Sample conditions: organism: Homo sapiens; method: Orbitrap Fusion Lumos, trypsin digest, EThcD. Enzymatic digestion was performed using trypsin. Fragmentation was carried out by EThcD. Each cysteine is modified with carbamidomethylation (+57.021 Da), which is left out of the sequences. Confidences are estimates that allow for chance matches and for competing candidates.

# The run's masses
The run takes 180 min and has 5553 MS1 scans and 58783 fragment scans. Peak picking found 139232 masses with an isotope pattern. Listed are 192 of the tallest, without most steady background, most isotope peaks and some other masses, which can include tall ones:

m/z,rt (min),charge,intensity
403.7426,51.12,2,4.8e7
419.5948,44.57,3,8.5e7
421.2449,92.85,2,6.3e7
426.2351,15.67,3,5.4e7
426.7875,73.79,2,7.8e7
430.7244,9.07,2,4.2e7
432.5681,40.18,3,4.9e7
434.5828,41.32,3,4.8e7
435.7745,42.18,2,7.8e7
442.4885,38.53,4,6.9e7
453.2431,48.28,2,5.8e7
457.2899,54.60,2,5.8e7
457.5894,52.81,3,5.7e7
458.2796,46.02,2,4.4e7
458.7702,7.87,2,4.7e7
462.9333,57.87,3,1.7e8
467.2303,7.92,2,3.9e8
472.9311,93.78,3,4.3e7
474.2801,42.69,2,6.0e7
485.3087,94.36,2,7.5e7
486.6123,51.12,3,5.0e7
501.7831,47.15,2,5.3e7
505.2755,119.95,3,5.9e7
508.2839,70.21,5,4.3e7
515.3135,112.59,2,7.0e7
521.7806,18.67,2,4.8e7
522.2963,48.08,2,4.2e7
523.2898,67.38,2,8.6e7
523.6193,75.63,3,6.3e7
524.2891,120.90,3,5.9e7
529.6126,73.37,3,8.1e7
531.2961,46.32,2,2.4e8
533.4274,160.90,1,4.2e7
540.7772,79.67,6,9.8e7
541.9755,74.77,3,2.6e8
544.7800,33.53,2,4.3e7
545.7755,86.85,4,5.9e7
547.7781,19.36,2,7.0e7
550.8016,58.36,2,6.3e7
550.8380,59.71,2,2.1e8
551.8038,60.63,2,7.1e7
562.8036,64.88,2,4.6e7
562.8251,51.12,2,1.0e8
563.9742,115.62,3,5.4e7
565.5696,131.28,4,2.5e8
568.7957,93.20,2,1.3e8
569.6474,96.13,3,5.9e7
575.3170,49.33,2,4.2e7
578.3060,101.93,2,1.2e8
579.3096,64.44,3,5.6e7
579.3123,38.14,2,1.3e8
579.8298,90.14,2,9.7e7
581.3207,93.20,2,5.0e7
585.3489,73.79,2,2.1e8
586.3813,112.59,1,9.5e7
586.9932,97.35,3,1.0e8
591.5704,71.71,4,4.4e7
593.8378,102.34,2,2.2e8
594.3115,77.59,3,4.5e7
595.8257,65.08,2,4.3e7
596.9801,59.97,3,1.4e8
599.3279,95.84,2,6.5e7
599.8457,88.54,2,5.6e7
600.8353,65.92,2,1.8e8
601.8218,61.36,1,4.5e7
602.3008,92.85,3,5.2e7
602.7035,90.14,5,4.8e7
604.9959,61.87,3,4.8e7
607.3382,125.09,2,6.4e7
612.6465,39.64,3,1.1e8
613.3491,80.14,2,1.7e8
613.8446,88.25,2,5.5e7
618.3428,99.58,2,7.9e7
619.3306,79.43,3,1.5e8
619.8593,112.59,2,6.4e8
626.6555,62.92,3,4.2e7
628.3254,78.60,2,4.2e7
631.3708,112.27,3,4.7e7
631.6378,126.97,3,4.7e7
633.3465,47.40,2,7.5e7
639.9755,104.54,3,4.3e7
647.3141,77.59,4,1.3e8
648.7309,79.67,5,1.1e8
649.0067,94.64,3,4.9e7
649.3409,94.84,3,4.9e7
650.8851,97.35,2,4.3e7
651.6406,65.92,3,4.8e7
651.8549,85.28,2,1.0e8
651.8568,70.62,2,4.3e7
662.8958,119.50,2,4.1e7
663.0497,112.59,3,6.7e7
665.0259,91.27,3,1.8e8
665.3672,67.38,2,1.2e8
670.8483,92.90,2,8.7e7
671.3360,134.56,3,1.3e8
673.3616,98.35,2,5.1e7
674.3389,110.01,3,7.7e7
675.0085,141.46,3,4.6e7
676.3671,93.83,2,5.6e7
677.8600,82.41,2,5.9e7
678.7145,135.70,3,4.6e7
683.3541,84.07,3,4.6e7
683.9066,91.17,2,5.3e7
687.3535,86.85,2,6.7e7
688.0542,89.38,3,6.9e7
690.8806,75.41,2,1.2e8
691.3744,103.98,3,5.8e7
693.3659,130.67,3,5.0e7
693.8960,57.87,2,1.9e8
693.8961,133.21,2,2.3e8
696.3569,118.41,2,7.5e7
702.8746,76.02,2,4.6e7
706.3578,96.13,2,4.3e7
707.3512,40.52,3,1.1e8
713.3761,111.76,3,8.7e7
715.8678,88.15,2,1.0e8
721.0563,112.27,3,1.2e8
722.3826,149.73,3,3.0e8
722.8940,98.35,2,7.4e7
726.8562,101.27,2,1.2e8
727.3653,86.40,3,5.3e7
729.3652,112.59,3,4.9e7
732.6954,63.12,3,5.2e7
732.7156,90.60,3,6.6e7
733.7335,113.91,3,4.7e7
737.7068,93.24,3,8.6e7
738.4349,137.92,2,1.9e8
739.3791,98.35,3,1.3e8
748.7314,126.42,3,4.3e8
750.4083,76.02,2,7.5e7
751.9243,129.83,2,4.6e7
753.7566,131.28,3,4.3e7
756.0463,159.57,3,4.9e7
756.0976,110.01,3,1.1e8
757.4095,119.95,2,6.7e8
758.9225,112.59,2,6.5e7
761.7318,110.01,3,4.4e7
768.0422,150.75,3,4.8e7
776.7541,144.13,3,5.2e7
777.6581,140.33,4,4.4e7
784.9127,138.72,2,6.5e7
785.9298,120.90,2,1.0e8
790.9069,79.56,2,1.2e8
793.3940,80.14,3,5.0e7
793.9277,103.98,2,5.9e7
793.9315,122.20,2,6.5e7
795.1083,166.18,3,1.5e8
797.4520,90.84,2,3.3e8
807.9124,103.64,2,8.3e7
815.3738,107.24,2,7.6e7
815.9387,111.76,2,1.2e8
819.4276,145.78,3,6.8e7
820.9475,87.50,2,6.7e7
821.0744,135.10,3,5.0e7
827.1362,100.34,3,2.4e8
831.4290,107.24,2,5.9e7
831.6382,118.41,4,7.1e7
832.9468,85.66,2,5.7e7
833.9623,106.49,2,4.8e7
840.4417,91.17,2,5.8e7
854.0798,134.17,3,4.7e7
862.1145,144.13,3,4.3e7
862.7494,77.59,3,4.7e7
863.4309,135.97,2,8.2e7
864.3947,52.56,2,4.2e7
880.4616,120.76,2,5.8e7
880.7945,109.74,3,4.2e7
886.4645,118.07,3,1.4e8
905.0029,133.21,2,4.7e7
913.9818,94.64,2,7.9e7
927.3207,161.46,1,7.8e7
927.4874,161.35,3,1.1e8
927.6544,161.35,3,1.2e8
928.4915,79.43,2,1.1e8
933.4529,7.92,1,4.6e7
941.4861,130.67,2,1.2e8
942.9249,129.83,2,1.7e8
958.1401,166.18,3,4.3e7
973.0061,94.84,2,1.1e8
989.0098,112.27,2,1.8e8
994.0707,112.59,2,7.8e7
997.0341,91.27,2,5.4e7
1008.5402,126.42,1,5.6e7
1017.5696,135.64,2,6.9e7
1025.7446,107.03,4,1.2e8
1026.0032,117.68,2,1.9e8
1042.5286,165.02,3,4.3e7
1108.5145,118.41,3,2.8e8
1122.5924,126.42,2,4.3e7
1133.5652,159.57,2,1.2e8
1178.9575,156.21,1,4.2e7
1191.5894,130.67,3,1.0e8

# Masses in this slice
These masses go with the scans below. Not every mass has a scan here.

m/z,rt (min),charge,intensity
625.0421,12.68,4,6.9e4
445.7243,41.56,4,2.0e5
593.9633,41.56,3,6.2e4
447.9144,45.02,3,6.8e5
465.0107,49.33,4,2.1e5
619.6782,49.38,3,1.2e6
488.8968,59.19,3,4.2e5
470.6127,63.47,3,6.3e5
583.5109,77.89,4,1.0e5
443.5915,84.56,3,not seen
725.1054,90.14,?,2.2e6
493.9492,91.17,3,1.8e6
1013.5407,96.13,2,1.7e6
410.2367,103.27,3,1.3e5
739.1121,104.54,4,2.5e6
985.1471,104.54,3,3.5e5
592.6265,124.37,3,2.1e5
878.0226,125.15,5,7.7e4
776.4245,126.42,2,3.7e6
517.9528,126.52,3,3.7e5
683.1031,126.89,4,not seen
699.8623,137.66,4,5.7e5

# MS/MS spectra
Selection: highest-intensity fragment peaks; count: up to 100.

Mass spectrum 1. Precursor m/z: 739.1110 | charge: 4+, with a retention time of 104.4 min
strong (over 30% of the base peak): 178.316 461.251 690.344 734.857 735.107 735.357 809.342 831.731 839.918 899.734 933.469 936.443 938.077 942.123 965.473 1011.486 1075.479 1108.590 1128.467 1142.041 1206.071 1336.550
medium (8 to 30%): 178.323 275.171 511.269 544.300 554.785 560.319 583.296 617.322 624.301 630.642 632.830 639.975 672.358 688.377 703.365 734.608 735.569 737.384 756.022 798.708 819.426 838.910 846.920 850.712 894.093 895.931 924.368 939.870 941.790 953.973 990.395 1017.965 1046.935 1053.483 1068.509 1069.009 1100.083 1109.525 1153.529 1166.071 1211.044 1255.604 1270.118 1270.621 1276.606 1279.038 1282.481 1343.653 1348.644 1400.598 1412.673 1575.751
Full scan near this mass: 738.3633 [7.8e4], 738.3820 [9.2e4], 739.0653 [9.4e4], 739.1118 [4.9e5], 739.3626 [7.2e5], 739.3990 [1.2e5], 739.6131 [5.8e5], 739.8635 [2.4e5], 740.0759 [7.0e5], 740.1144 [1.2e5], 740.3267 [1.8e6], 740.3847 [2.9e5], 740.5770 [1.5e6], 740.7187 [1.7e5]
Suggested sequence: NHFHALAVNSGVDTPTDIDNFQVWQK (high, 99%)
Fragment assignments:
  735.11 p-NH3++++ isotope
  735.36 p-NH3++++ 2nd isotope
  734.86 p-NH3++++
  1011.49 c19++
  831.73 b23+++
  461.25 y3
  933.47 z7
  942.12 c25+++
  839.92 c16++
  936.44 b25+++
  1142.04 c21++
  690.34 c13++
  1206.07 c22++
  1412.67 c25++
  1069.01 c20++ isotope
  1270.62 z23++ isotope
  953.97 c18++
  632.83 c12++
  798.71 b22+++
  734.61 p-H2O++++
  1109.53 z20++
  756.02 b21+++
  560.32 y4
  1575.75 z13
  1276.61 z10
  630.64 b18+++
  554.79 c10++
  1348.64 c24++
  275.17 y2
  688.38 y5
  941.79 z25+++
  1068.51 c20++
  672.36 z5
  1270.12 z23++
  1343.65 z24++
  737.38 c6
  819.43 z6
  1255.60 c23++
  1166.07 z21++
  511.27 c9++
  544.30 z4
  583.30 c11++
  624.30 c5

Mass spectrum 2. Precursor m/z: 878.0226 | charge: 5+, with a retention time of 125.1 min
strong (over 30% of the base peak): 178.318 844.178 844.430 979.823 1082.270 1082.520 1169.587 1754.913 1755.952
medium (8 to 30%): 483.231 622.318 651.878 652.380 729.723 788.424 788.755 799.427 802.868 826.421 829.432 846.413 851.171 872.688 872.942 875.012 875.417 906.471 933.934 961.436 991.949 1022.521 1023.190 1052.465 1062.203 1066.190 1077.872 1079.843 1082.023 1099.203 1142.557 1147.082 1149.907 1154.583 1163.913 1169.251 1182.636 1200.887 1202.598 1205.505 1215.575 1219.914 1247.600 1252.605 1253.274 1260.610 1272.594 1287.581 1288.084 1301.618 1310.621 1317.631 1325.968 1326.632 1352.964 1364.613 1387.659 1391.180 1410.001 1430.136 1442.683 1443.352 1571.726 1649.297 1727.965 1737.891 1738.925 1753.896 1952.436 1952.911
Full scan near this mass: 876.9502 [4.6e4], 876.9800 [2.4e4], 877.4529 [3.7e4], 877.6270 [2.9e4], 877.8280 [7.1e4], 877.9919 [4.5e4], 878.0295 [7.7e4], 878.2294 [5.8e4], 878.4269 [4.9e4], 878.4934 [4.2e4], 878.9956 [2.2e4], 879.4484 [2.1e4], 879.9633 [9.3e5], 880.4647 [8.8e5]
Suggested sequence: HAEGAYVTDEDDKRYVDYVGSWGPM(ox)ILGHSHPDVLDAVR (medium, 70%) or HAEGAYVTDEDDKRYVDYVGSWGPMILGHSH(ox)PDVLDAVR (very low, 10%)
The site of the modification is ambiguous.
Fragment assignments, assuming the first:
  1754.91 y16-H2O
  1023.19 z27+++
  483.23 c5
  802.87 c14++
  1288.08 c22++ isotope
  961.44 c9
  1253.27 y33+++
  1364.61 c24++
  1391.18 y25-H2O++
  1325.97 z35+++
  1260.61 y23-NH3++
  1205.51 c11
  933.93 c16++
  906.47 y17-H2O++
  1952.91 z34++
  1287.58 c22++
  1202.60 y22-H2O++
  1310.62 z24++
  846.41 c8
  829.43 y15-H2O++
  1649.30 z29++
  1952.44 y34-NH3++

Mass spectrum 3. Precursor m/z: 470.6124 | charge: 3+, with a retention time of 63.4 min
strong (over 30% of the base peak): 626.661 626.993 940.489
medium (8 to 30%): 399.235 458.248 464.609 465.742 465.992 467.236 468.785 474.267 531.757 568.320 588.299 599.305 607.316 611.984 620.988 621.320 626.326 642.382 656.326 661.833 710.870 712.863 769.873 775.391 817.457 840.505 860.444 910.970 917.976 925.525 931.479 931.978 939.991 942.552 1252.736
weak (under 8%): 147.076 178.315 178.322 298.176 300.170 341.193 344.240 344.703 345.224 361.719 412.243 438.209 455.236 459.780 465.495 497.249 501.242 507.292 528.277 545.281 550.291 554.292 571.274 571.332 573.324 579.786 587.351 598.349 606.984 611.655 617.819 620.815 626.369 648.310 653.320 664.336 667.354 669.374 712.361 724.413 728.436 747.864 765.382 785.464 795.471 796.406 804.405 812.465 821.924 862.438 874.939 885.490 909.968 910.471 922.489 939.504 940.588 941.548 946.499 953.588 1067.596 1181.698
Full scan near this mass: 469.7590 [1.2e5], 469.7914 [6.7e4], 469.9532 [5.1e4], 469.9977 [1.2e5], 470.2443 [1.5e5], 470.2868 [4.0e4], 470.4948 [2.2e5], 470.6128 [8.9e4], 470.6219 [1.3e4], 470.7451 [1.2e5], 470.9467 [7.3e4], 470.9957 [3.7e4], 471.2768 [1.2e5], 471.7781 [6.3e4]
Suggested sequence: RLGQPGLTLIDAR (fairly high, 90%)
Fragment assignments:
  1252.74 c12
  464.61 p-H2O+++
  474.27 y4
  840.51 c8
  458.25 z4
  468.79 b9++
  412.24 b8++
  459.78 b9-H2O++
  571.33 z5
  626.37 c6
  953.59 c9
  361.72 b7++
  344.24 c3
  1067.60 z10
  587.35 y5
  344.70 y6++
  1181.70 c11
  785.46 z7

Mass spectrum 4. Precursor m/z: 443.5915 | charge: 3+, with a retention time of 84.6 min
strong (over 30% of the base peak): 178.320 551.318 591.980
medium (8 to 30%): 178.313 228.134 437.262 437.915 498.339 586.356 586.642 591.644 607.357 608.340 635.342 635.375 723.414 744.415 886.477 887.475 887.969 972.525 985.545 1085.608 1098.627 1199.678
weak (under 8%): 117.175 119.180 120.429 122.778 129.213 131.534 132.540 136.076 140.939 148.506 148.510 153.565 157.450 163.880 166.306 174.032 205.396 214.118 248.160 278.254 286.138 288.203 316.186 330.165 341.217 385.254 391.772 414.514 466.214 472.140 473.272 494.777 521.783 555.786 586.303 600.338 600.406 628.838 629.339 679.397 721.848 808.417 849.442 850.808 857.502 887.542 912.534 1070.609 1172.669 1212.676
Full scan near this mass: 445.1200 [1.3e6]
Suggested sequence: LNLDLHYVITK (high, 99%)
Fragment assignments:
  551.32 y9++
  437.92 p-NH3+++
  1199.68 c10
  723.41 c6
  607.36 z5
  1098.63 c9
  228.13 b2
  887.48 c7 isotope
  1085.61 z9
  886.48 c7
  586.36 c5
  608.34 y10++
  972.53 z8
  985.55 c8
  437.26 y7++
  744.42 z6
  341.22 b3
  600.34 c10++
  473.27 c4
  494.78 y8++
  248.16 y2
  857.50 z7
  136.08 immonium Y

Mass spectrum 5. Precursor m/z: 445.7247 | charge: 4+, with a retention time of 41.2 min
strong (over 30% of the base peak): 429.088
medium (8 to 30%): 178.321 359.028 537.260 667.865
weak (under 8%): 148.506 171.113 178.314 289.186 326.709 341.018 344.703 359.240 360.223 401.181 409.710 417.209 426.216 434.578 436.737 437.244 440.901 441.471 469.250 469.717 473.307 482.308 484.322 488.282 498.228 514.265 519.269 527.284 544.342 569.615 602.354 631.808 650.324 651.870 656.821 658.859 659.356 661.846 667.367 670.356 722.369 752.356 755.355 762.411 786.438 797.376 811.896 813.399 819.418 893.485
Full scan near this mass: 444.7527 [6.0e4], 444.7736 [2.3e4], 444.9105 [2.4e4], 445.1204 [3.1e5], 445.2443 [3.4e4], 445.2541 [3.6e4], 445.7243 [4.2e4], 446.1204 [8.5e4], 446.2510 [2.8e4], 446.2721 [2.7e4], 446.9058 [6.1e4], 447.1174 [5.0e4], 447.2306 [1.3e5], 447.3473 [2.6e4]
Suggested sequence: GISGHSMGGHGALVCALR (high, 99%)
Fragment assignments:
  537.26 y16+++
  171.11 b2
  441.47 p-NH3++++
  811.90 c17++
  656.82 z13++
  797.38 z16++
  469.72 c10++
  498.23 c11++
  569.62 z17+++
  527.28 y10++
  755.36 c16++
  469.25 c5
  359.24 y3
  519.27 y4
  786.44 z7

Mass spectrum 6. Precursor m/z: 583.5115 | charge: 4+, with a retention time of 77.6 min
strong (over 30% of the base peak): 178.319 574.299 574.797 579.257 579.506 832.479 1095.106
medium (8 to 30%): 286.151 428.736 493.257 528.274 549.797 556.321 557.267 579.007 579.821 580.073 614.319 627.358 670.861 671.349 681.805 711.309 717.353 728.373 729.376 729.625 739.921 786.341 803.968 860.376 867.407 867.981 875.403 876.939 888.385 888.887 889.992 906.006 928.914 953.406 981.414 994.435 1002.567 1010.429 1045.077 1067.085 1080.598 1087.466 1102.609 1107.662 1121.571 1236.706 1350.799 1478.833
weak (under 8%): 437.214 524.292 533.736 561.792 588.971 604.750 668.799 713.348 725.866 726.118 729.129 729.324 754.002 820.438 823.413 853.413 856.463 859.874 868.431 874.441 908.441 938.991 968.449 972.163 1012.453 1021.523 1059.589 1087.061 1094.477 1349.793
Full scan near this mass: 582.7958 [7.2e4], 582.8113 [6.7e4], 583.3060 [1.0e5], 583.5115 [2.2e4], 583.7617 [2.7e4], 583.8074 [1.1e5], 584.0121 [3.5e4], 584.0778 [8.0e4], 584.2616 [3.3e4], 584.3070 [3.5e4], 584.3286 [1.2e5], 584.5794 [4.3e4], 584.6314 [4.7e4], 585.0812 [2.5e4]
Suggested sequence: QAPGGEGFNHWYHCVVMEGR (high, 99%)
Fragment assignments:
  579.51 p-NH3++++ isotope
  579.26 p-NH3++++
  579.01 p-H2O++++
  1087.47 c19++
  888.89 z14++ isotope
  557.27 c6
  875.40 c9
  994.44 c17++
  860.38 z13++ isotope
  711.31 y18+++
  786.34 z12++
  888.39 z14++
  928.91 c16++
  981.41 z16++
  729.32 z11++
  668.80 y10++
  1012.45 c10
  533.74 y18++++
  859.87 z13++

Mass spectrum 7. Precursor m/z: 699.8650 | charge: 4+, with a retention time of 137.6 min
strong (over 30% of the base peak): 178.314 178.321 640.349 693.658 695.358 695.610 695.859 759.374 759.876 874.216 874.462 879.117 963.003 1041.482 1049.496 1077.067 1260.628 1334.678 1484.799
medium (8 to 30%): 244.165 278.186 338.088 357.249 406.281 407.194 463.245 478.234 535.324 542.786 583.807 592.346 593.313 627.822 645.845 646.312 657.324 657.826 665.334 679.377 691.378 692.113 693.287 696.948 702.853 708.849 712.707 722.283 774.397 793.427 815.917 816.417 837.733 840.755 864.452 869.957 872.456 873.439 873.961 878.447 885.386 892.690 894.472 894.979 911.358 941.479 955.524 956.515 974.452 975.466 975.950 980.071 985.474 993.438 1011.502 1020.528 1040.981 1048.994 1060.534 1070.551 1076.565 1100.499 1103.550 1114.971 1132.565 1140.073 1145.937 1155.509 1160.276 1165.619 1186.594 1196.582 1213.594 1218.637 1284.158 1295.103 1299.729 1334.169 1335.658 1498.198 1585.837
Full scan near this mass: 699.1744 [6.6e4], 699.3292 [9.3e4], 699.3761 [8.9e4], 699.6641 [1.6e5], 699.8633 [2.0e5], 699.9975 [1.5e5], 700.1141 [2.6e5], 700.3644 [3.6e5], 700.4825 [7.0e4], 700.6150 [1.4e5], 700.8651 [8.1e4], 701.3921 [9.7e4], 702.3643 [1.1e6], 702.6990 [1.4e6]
Suggested sequence: FLKEGSYLDLLTSTTTHNIWPMTK (high, 99%)
Fragment assignments:
  695.61 p-NH3++++
  695.86 p-NH3++++ isotope
  963.00 c17++
  1260.63 z22++
  759.88 y13++ isotope
  759.37 y13++
  1334.68 c23++ isotope
  695.36 p-H2O++++
  640.35 b11++
  1484.80 c13
  873.44 z7
  1070.55 c9
  1103.55 z19++
  955.52 c8
  708.85 y12++
  583.81 b10++
  1196.58 z21++
  864.45 z15++
  816.42 y14++ isotope
  406.28 c3
  1585.84 c14
  894.98 c16++ isotope
  657.83 z11++ isotope
  278.19 c2
  878.45 z23+++
  774.40 b20+++
  535.32 c4
  1140.07 y20++
  815.92 y14++
  665.33 y11++
  679.38 c6
  894.47 c16++
  1334.17 c23++
  646.31 z5
  592.35 c5
  793.43 c14++
  657.32 z11++
  1213.59 z10+H
  1076.57 c19++
  872.46 y15++
  1011.50 b18++
  840.76 z22+++

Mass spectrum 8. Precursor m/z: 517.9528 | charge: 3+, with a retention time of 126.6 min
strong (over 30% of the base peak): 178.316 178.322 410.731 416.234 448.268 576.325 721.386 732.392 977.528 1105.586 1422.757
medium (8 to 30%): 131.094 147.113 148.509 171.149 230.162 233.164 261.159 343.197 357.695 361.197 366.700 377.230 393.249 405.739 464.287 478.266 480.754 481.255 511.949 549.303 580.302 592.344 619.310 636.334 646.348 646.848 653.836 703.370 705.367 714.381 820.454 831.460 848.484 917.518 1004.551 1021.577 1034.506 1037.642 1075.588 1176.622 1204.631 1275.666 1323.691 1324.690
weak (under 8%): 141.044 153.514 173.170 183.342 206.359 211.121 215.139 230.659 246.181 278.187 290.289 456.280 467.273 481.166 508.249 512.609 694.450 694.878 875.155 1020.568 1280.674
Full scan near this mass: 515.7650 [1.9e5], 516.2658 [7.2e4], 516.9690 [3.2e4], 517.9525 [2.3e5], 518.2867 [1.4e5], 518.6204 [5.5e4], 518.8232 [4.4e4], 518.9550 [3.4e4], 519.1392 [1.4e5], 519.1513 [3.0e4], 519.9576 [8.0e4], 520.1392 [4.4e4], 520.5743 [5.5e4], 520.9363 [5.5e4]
Suggested sequence: FLAEASLVEQAFVK (high, 99%)
Fragment assignments:
  721.39 y6
  977.53 c9
  732.39 b7
  1422.76 c13
  576.33 z5
  1105.59 c10
  448.27 z4
  410.73 y7++
  1176.62 c11
  592.34 y5
  261.16 b2
  147.11 y1
  478.27 c4
  820.45 y7
  1075.59 z10
  703.37 y6-H2O
  636.33 c6
  1275.67 z12
  917.52 z8
  230.16 z2
  1204.63 z11
  848.48 c8
  646.85 y12++ isotope
  705.37 z6
  377.23 z3
  714.38 b7-H2O
  549.30 c5
  233.16 a2
  1004.55 z9
  646.35 y12++
  361.20 y6++
  464.29 y4
  831.46 b8
  393.25 y3
  619.31 b6
  511.95 p-H2O+++
  131.09 z1
  1323.69 c12
  1020.57 y9
  278.19 c2
  246.18 y2
  694.88 z13++
  467.27 y8++

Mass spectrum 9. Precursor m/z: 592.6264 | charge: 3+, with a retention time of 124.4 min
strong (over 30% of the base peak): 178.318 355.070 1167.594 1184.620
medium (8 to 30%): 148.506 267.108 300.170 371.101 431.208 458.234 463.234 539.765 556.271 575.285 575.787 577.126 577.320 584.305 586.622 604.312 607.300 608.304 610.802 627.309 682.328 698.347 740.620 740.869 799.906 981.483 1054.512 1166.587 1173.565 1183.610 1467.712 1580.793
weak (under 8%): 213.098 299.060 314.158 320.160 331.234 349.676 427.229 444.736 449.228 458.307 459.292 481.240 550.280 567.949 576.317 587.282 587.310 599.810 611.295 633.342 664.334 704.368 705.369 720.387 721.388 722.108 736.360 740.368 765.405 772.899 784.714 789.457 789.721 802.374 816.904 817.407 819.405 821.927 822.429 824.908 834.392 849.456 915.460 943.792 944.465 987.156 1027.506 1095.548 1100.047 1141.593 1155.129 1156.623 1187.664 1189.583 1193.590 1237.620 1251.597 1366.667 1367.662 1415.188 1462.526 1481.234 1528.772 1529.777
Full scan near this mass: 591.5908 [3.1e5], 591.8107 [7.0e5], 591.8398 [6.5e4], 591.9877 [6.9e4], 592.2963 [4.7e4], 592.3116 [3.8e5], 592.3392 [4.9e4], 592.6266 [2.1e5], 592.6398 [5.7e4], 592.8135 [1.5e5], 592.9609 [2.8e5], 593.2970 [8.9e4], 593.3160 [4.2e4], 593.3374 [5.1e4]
Suggested sequence: ACLLENTLYAAETLHG (high, 99%)
Fragment assignments:
  1580.79 c14
  698.35 y7
  431.21 y8++
  627.31 y6
  1166.59 c10
  1467.71 c13
  586.62 p-H2O+++
  1173.57 z11
  556.27 y5
  604.31 c5
  682.33 z7
  1095.55 c9
  611.30 z6
  1367.66 c12 isotope
  1529.78 z14+H
  915.46 b8
  1366.67 c12
  587.28 b5
  1528.77 z14
  802.37 b7
  481.24 internal-ETLH
  772.90 y14++
  1237.62 c11
  427.23 y4
  213.10 y2
  349.68 y7++
  1189.58 y11
  819.41 c7
  314.16 y6++
Likely also present: LWYIGPMFR/2 at m/z 591.81, with b2 300.17, b3 463.23, y4 550.28, b4 576.32, y5 607.30, b5 633.34, y6 720.39

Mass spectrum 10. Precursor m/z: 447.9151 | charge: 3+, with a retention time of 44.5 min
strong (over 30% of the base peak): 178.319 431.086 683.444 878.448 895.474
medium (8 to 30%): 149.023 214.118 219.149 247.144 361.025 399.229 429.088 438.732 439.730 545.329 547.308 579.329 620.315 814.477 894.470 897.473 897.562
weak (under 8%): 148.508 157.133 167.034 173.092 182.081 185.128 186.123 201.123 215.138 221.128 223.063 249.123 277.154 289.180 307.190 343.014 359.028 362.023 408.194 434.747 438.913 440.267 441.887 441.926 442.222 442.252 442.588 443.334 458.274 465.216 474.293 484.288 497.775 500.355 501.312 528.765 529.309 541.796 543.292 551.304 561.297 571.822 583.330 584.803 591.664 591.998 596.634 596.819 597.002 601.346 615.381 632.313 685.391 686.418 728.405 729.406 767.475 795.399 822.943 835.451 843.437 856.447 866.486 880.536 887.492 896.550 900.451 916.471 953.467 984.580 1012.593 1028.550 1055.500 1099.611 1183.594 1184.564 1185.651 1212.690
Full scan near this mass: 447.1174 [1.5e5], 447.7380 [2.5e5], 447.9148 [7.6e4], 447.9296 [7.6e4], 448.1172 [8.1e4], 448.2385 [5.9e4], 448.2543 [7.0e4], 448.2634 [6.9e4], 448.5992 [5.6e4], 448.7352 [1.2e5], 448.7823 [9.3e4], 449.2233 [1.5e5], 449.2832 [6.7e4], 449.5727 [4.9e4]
Suggested sequence: TFVVHQAIVDGR (very low, 35%)
Fragment assignments:
  878.45 y8-NH3
  895.47 y8
  547.31 y10++
  439.73 y8-NH3++
  249.12 b2
  729.41 c6
  497.78 y9++
  221.13 a2
  1012.59 c9
  601.35 c5

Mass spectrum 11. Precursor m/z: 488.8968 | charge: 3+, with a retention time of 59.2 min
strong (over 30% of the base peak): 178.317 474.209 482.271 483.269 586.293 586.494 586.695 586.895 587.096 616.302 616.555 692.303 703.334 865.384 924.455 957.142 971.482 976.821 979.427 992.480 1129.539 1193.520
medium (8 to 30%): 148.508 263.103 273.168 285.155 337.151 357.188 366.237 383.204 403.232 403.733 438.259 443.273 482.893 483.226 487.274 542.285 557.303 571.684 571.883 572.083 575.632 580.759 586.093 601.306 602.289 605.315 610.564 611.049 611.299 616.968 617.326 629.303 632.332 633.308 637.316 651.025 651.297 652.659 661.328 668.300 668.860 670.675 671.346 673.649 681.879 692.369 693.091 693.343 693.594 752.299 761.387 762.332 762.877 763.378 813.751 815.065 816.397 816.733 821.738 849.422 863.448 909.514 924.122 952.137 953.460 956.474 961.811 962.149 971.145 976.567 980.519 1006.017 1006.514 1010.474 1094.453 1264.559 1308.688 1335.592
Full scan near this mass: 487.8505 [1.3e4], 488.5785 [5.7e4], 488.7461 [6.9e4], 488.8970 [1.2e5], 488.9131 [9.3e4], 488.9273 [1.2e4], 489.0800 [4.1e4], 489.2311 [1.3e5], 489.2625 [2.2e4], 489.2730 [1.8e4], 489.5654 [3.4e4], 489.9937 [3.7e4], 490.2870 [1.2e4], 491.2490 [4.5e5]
Suggested sequence: FDGHDYLNDVAAK (high, 99%)
Fragment assignments:
  992.48 z9
  474.21 c4
  1129.54 z10
  1193.52 c10
  979.43 c8
  865.38 c7
  1335.59 c12
  651.30 z12++
  668.30 c12++
  263.10 b2
  1094.45 c9
  752.30 c6
  601.31 z6
  617.33 y6
  483.23 p-H2O+++ isotope
  273.17 z3
  1264.56 c11
  482.89 p-H2O+++
  337.15 c3

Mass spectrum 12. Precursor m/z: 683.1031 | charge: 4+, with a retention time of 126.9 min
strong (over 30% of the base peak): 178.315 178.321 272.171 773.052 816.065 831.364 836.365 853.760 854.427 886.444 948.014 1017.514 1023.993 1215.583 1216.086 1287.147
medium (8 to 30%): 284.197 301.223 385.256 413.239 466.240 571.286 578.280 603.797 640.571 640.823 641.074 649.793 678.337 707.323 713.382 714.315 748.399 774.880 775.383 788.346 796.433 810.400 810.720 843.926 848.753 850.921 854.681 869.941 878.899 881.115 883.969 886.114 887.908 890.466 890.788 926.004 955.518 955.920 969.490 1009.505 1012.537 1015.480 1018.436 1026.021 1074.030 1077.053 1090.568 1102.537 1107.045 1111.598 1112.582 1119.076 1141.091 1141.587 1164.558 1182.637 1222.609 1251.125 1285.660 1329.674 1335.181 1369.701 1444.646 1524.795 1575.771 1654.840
Suggested sequence: GLIEPGEDVLAAADRELKEEAGYGAR (fairly high, 90%)
Fragment assignments:
  1216.09 z23++ isotope
  948.01 c18++
  773.05 y22+++
  836.37 z8
  886.44 z25+++ isotope
  1215.58 z23++
  1017.51 y19++
  816.07 y23+++
  853.76 y24+++
  413.24 b4
  301.22 c3
  1009.51 z19++
  1141.59 c22++ isotope
  713.38 c7
  810.40 z15++
  640.82 y24++++ isotope
  641.07 y24++++ 2nd isotope
  1012.54 c19++
  1112.58 c21++
  603.80 z11++
  1077.05 c20++
  886.11 z25+++
  775.38 z14++ isotope
  1251.13 c24++
  1524.80 c15
  1222.61 y11
  883.97 c17++
  466.24 y4
  284.20 b3
  707.32 z7
  810.72 z23+++
  640.57 y24++++
  774.88 z14++
  578.28 z6
  1141.09 c22++
  1102.54 z21++
  1182.64 c12
  1074.03 z20++
  1111.60 c11

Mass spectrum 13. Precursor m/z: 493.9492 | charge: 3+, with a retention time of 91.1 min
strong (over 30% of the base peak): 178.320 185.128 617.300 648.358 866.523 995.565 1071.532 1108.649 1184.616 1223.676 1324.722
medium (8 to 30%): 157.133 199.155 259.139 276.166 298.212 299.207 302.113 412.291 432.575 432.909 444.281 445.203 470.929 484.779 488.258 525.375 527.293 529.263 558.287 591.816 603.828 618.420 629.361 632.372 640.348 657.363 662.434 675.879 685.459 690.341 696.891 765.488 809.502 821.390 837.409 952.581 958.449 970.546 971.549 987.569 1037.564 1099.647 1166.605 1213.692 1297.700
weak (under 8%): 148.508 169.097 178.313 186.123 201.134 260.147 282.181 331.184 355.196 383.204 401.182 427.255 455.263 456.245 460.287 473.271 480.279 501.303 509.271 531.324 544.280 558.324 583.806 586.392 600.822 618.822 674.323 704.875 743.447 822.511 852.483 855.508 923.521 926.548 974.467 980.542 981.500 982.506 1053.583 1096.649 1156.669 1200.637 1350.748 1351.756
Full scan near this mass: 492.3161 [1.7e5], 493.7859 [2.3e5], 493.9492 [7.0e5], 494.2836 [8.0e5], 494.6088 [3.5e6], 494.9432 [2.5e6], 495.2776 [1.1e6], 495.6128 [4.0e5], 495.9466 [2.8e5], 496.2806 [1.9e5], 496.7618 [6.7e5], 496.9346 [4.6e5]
Suggested sequence: AILEGGALLPFGGHK (high, 99%)
Fragment assignments:
  648.36 y13++
  185.13 b2
  157.13 a2
  591.82 y12++
  1213.69 c13
  432.91 y13+++ isotope
  444.28 c4
  640.35 z13++
  675.88 c14++
  952.58 c10
  1099.65 c11
  1037.56 z11
  298.21 b3
  696.89 z14++
  629.36 c7
  432.58 y13+++
  1166.61 z12
  527.29 y11++
  529.26 z5
  558.32 c6
  923.52 z9
  1156.67 c12
  427.26 b4
  501.30 c5
  852.48 z8
  583.81 z12++
  1351.76 c14 isotope
  980.54 z10
  1350.75 c14
  1053.58 y11
  383.20 z4+H
Likely also present: APILLHFGELDTR/3 at m/z 494.61, with b2 169.10, y2 276.17, b3 282.18, y6 690.34, y7 837.41, y8 974.47, y10 1200.64

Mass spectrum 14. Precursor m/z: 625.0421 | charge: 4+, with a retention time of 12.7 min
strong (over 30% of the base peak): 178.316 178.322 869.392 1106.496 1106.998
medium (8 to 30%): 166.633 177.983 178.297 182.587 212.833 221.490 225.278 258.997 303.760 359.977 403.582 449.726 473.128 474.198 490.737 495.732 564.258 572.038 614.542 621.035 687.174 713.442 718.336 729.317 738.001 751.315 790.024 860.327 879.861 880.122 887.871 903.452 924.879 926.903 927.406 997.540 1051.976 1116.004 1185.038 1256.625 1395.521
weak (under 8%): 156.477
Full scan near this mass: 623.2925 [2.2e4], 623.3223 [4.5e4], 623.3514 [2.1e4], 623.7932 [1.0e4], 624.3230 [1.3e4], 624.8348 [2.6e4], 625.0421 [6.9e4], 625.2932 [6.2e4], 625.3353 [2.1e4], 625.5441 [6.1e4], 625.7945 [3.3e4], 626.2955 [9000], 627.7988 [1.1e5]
Suggested sequence: TPARPLSAADDGSDNDHDHIQHK (high, 99%)
Fragment assignments:
  1107.00 z20++ isotope
  869.39 c17++
  1106.50 z20++
  1116.00 c21++
  879.86 z16++
  1051.98 c20++
  997.54 c10
  927.41 c18++ isotope
  790.02 c22+++
  751.32 z13++
  564.26 z9++
  449.73 z7++
  887.87 y16++
  1256.63 c13
  738.00 z20+++
  926.90 c18++

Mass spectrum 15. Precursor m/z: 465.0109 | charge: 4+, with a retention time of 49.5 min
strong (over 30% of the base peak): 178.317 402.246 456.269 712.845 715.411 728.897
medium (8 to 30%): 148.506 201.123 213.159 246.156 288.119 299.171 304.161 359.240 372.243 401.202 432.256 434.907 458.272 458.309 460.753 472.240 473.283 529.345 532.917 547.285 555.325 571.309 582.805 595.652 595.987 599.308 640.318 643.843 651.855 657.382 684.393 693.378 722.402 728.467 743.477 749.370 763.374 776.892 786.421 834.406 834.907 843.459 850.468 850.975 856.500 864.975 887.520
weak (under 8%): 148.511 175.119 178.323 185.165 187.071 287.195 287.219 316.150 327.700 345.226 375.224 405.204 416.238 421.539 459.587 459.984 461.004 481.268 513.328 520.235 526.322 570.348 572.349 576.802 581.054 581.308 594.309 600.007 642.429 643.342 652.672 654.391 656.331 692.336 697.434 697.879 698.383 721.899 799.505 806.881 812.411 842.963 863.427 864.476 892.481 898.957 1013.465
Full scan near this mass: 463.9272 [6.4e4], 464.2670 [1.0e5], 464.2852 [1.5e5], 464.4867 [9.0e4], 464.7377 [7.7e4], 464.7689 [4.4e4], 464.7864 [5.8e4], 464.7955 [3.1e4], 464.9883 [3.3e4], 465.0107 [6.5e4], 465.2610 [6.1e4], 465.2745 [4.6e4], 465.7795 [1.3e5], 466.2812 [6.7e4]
Suggested sequence: RLDAVVNQVTISEERK (high, 99%)
Fragment assignments:
  402.25 c3
  728.90 z13++
  555.33 b5
  786.42 c14++
  651.86 y11++
  432.26 y3
  460.75 p-NH3++++
  473.28 c4
  434.91 y11+++
  693.38 z12++
  722.40 c13++ isotope
  657.38 c12++
  643.84 z11++
  843.46 z15++ isotope
  721.90 c13++
  461.00 p-NH3++++ isotope
  594.31 z10++
  327.70 b6++
  287.22 c2
  643.34 y11-NH3++
  481.27 y8++
  864.48 c15++
  842.96 z15++
  654.39 b6
  572.35 c5
  416.24 z3
  287.20 z2

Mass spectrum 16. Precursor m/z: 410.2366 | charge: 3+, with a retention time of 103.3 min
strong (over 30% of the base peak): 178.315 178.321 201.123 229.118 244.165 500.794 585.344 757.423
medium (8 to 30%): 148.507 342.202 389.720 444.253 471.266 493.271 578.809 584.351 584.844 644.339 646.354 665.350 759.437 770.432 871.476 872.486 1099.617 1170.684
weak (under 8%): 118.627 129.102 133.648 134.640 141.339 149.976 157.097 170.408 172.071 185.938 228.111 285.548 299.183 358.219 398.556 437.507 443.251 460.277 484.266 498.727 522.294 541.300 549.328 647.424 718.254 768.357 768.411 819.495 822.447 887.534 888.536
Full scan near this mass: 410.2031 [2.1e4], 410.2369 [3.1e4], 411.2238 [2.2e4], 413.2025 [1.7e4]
Suggested sequence: DILTWLKDPK (high, 99%)
Fragment assignments:
  500.79 y8++
  244.17 y2
  201.12 a2
  229.12 b2
  493.27 b8++
  759.44 c6
  342.20 b3
  872.49 z7+H
  770.43 z6
  444.25 y7++
  1099.62 c9
  584.35 z5
  471.27 z4
  646.35 c5
  871.48 z7
  460.28 c4
  888.54 c7 isotope
  887.53 c7
  549.33 z9++
  484.27 b8-H2O++
  358.22 c3-H
  443.25 b4
  129.10 y1-H2O

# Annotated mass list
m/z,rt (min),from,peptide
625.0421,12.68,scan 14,TPARPLSAADDGSDNDHDHIQHK
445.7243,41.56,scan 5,GISGHSMGGHGALVCALR
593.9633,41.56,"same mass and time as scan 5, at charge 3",GISGHSMGGHGALVCALR
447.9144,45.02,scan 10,TFVVHQAIVDGR (only a guess)
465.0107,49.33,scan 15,RLDAVVNQVTISEERK
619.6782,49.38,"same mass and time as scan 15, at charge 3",RLDAVVNQVTISEERK
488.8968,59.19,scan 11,FDGHDYLNDVAAK
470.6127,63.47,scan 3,RLGQPGLTLIDAR
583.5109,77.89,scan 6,QAPGGEGFNHWYHCVVMEGR
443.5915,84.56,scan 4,LNLDLHYVITK
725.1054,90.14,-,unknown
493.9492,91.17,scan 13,AILEGGALLPFGGHK
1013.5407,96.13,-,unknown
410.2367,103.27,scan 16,DILTWLKDPK
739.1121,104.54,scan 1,NHFHALAVNSGVDTPTDIDNFQVWQK
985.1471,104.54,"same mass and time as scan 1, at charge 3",NHFHALAVNSGVDTPTDIDNFQVWQK
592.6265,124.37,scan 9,ACLLENTLYAAETLHG
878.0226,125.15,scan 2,HAEGAYVTDEDDKRYVDYVGSWGPM(ox)ILGHSHPDVLDAVR (uncertain)
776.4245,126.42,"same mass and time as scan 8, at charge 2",FLAEASLVEQAFVK
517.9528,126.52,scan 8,FLAEASLVEQAFVK
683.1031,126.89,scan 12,GLIEPGEDVLAAADRELKEEAGYGAR
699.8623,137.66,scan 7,FLKEGSYLDLLTSTTTHNIWPMTK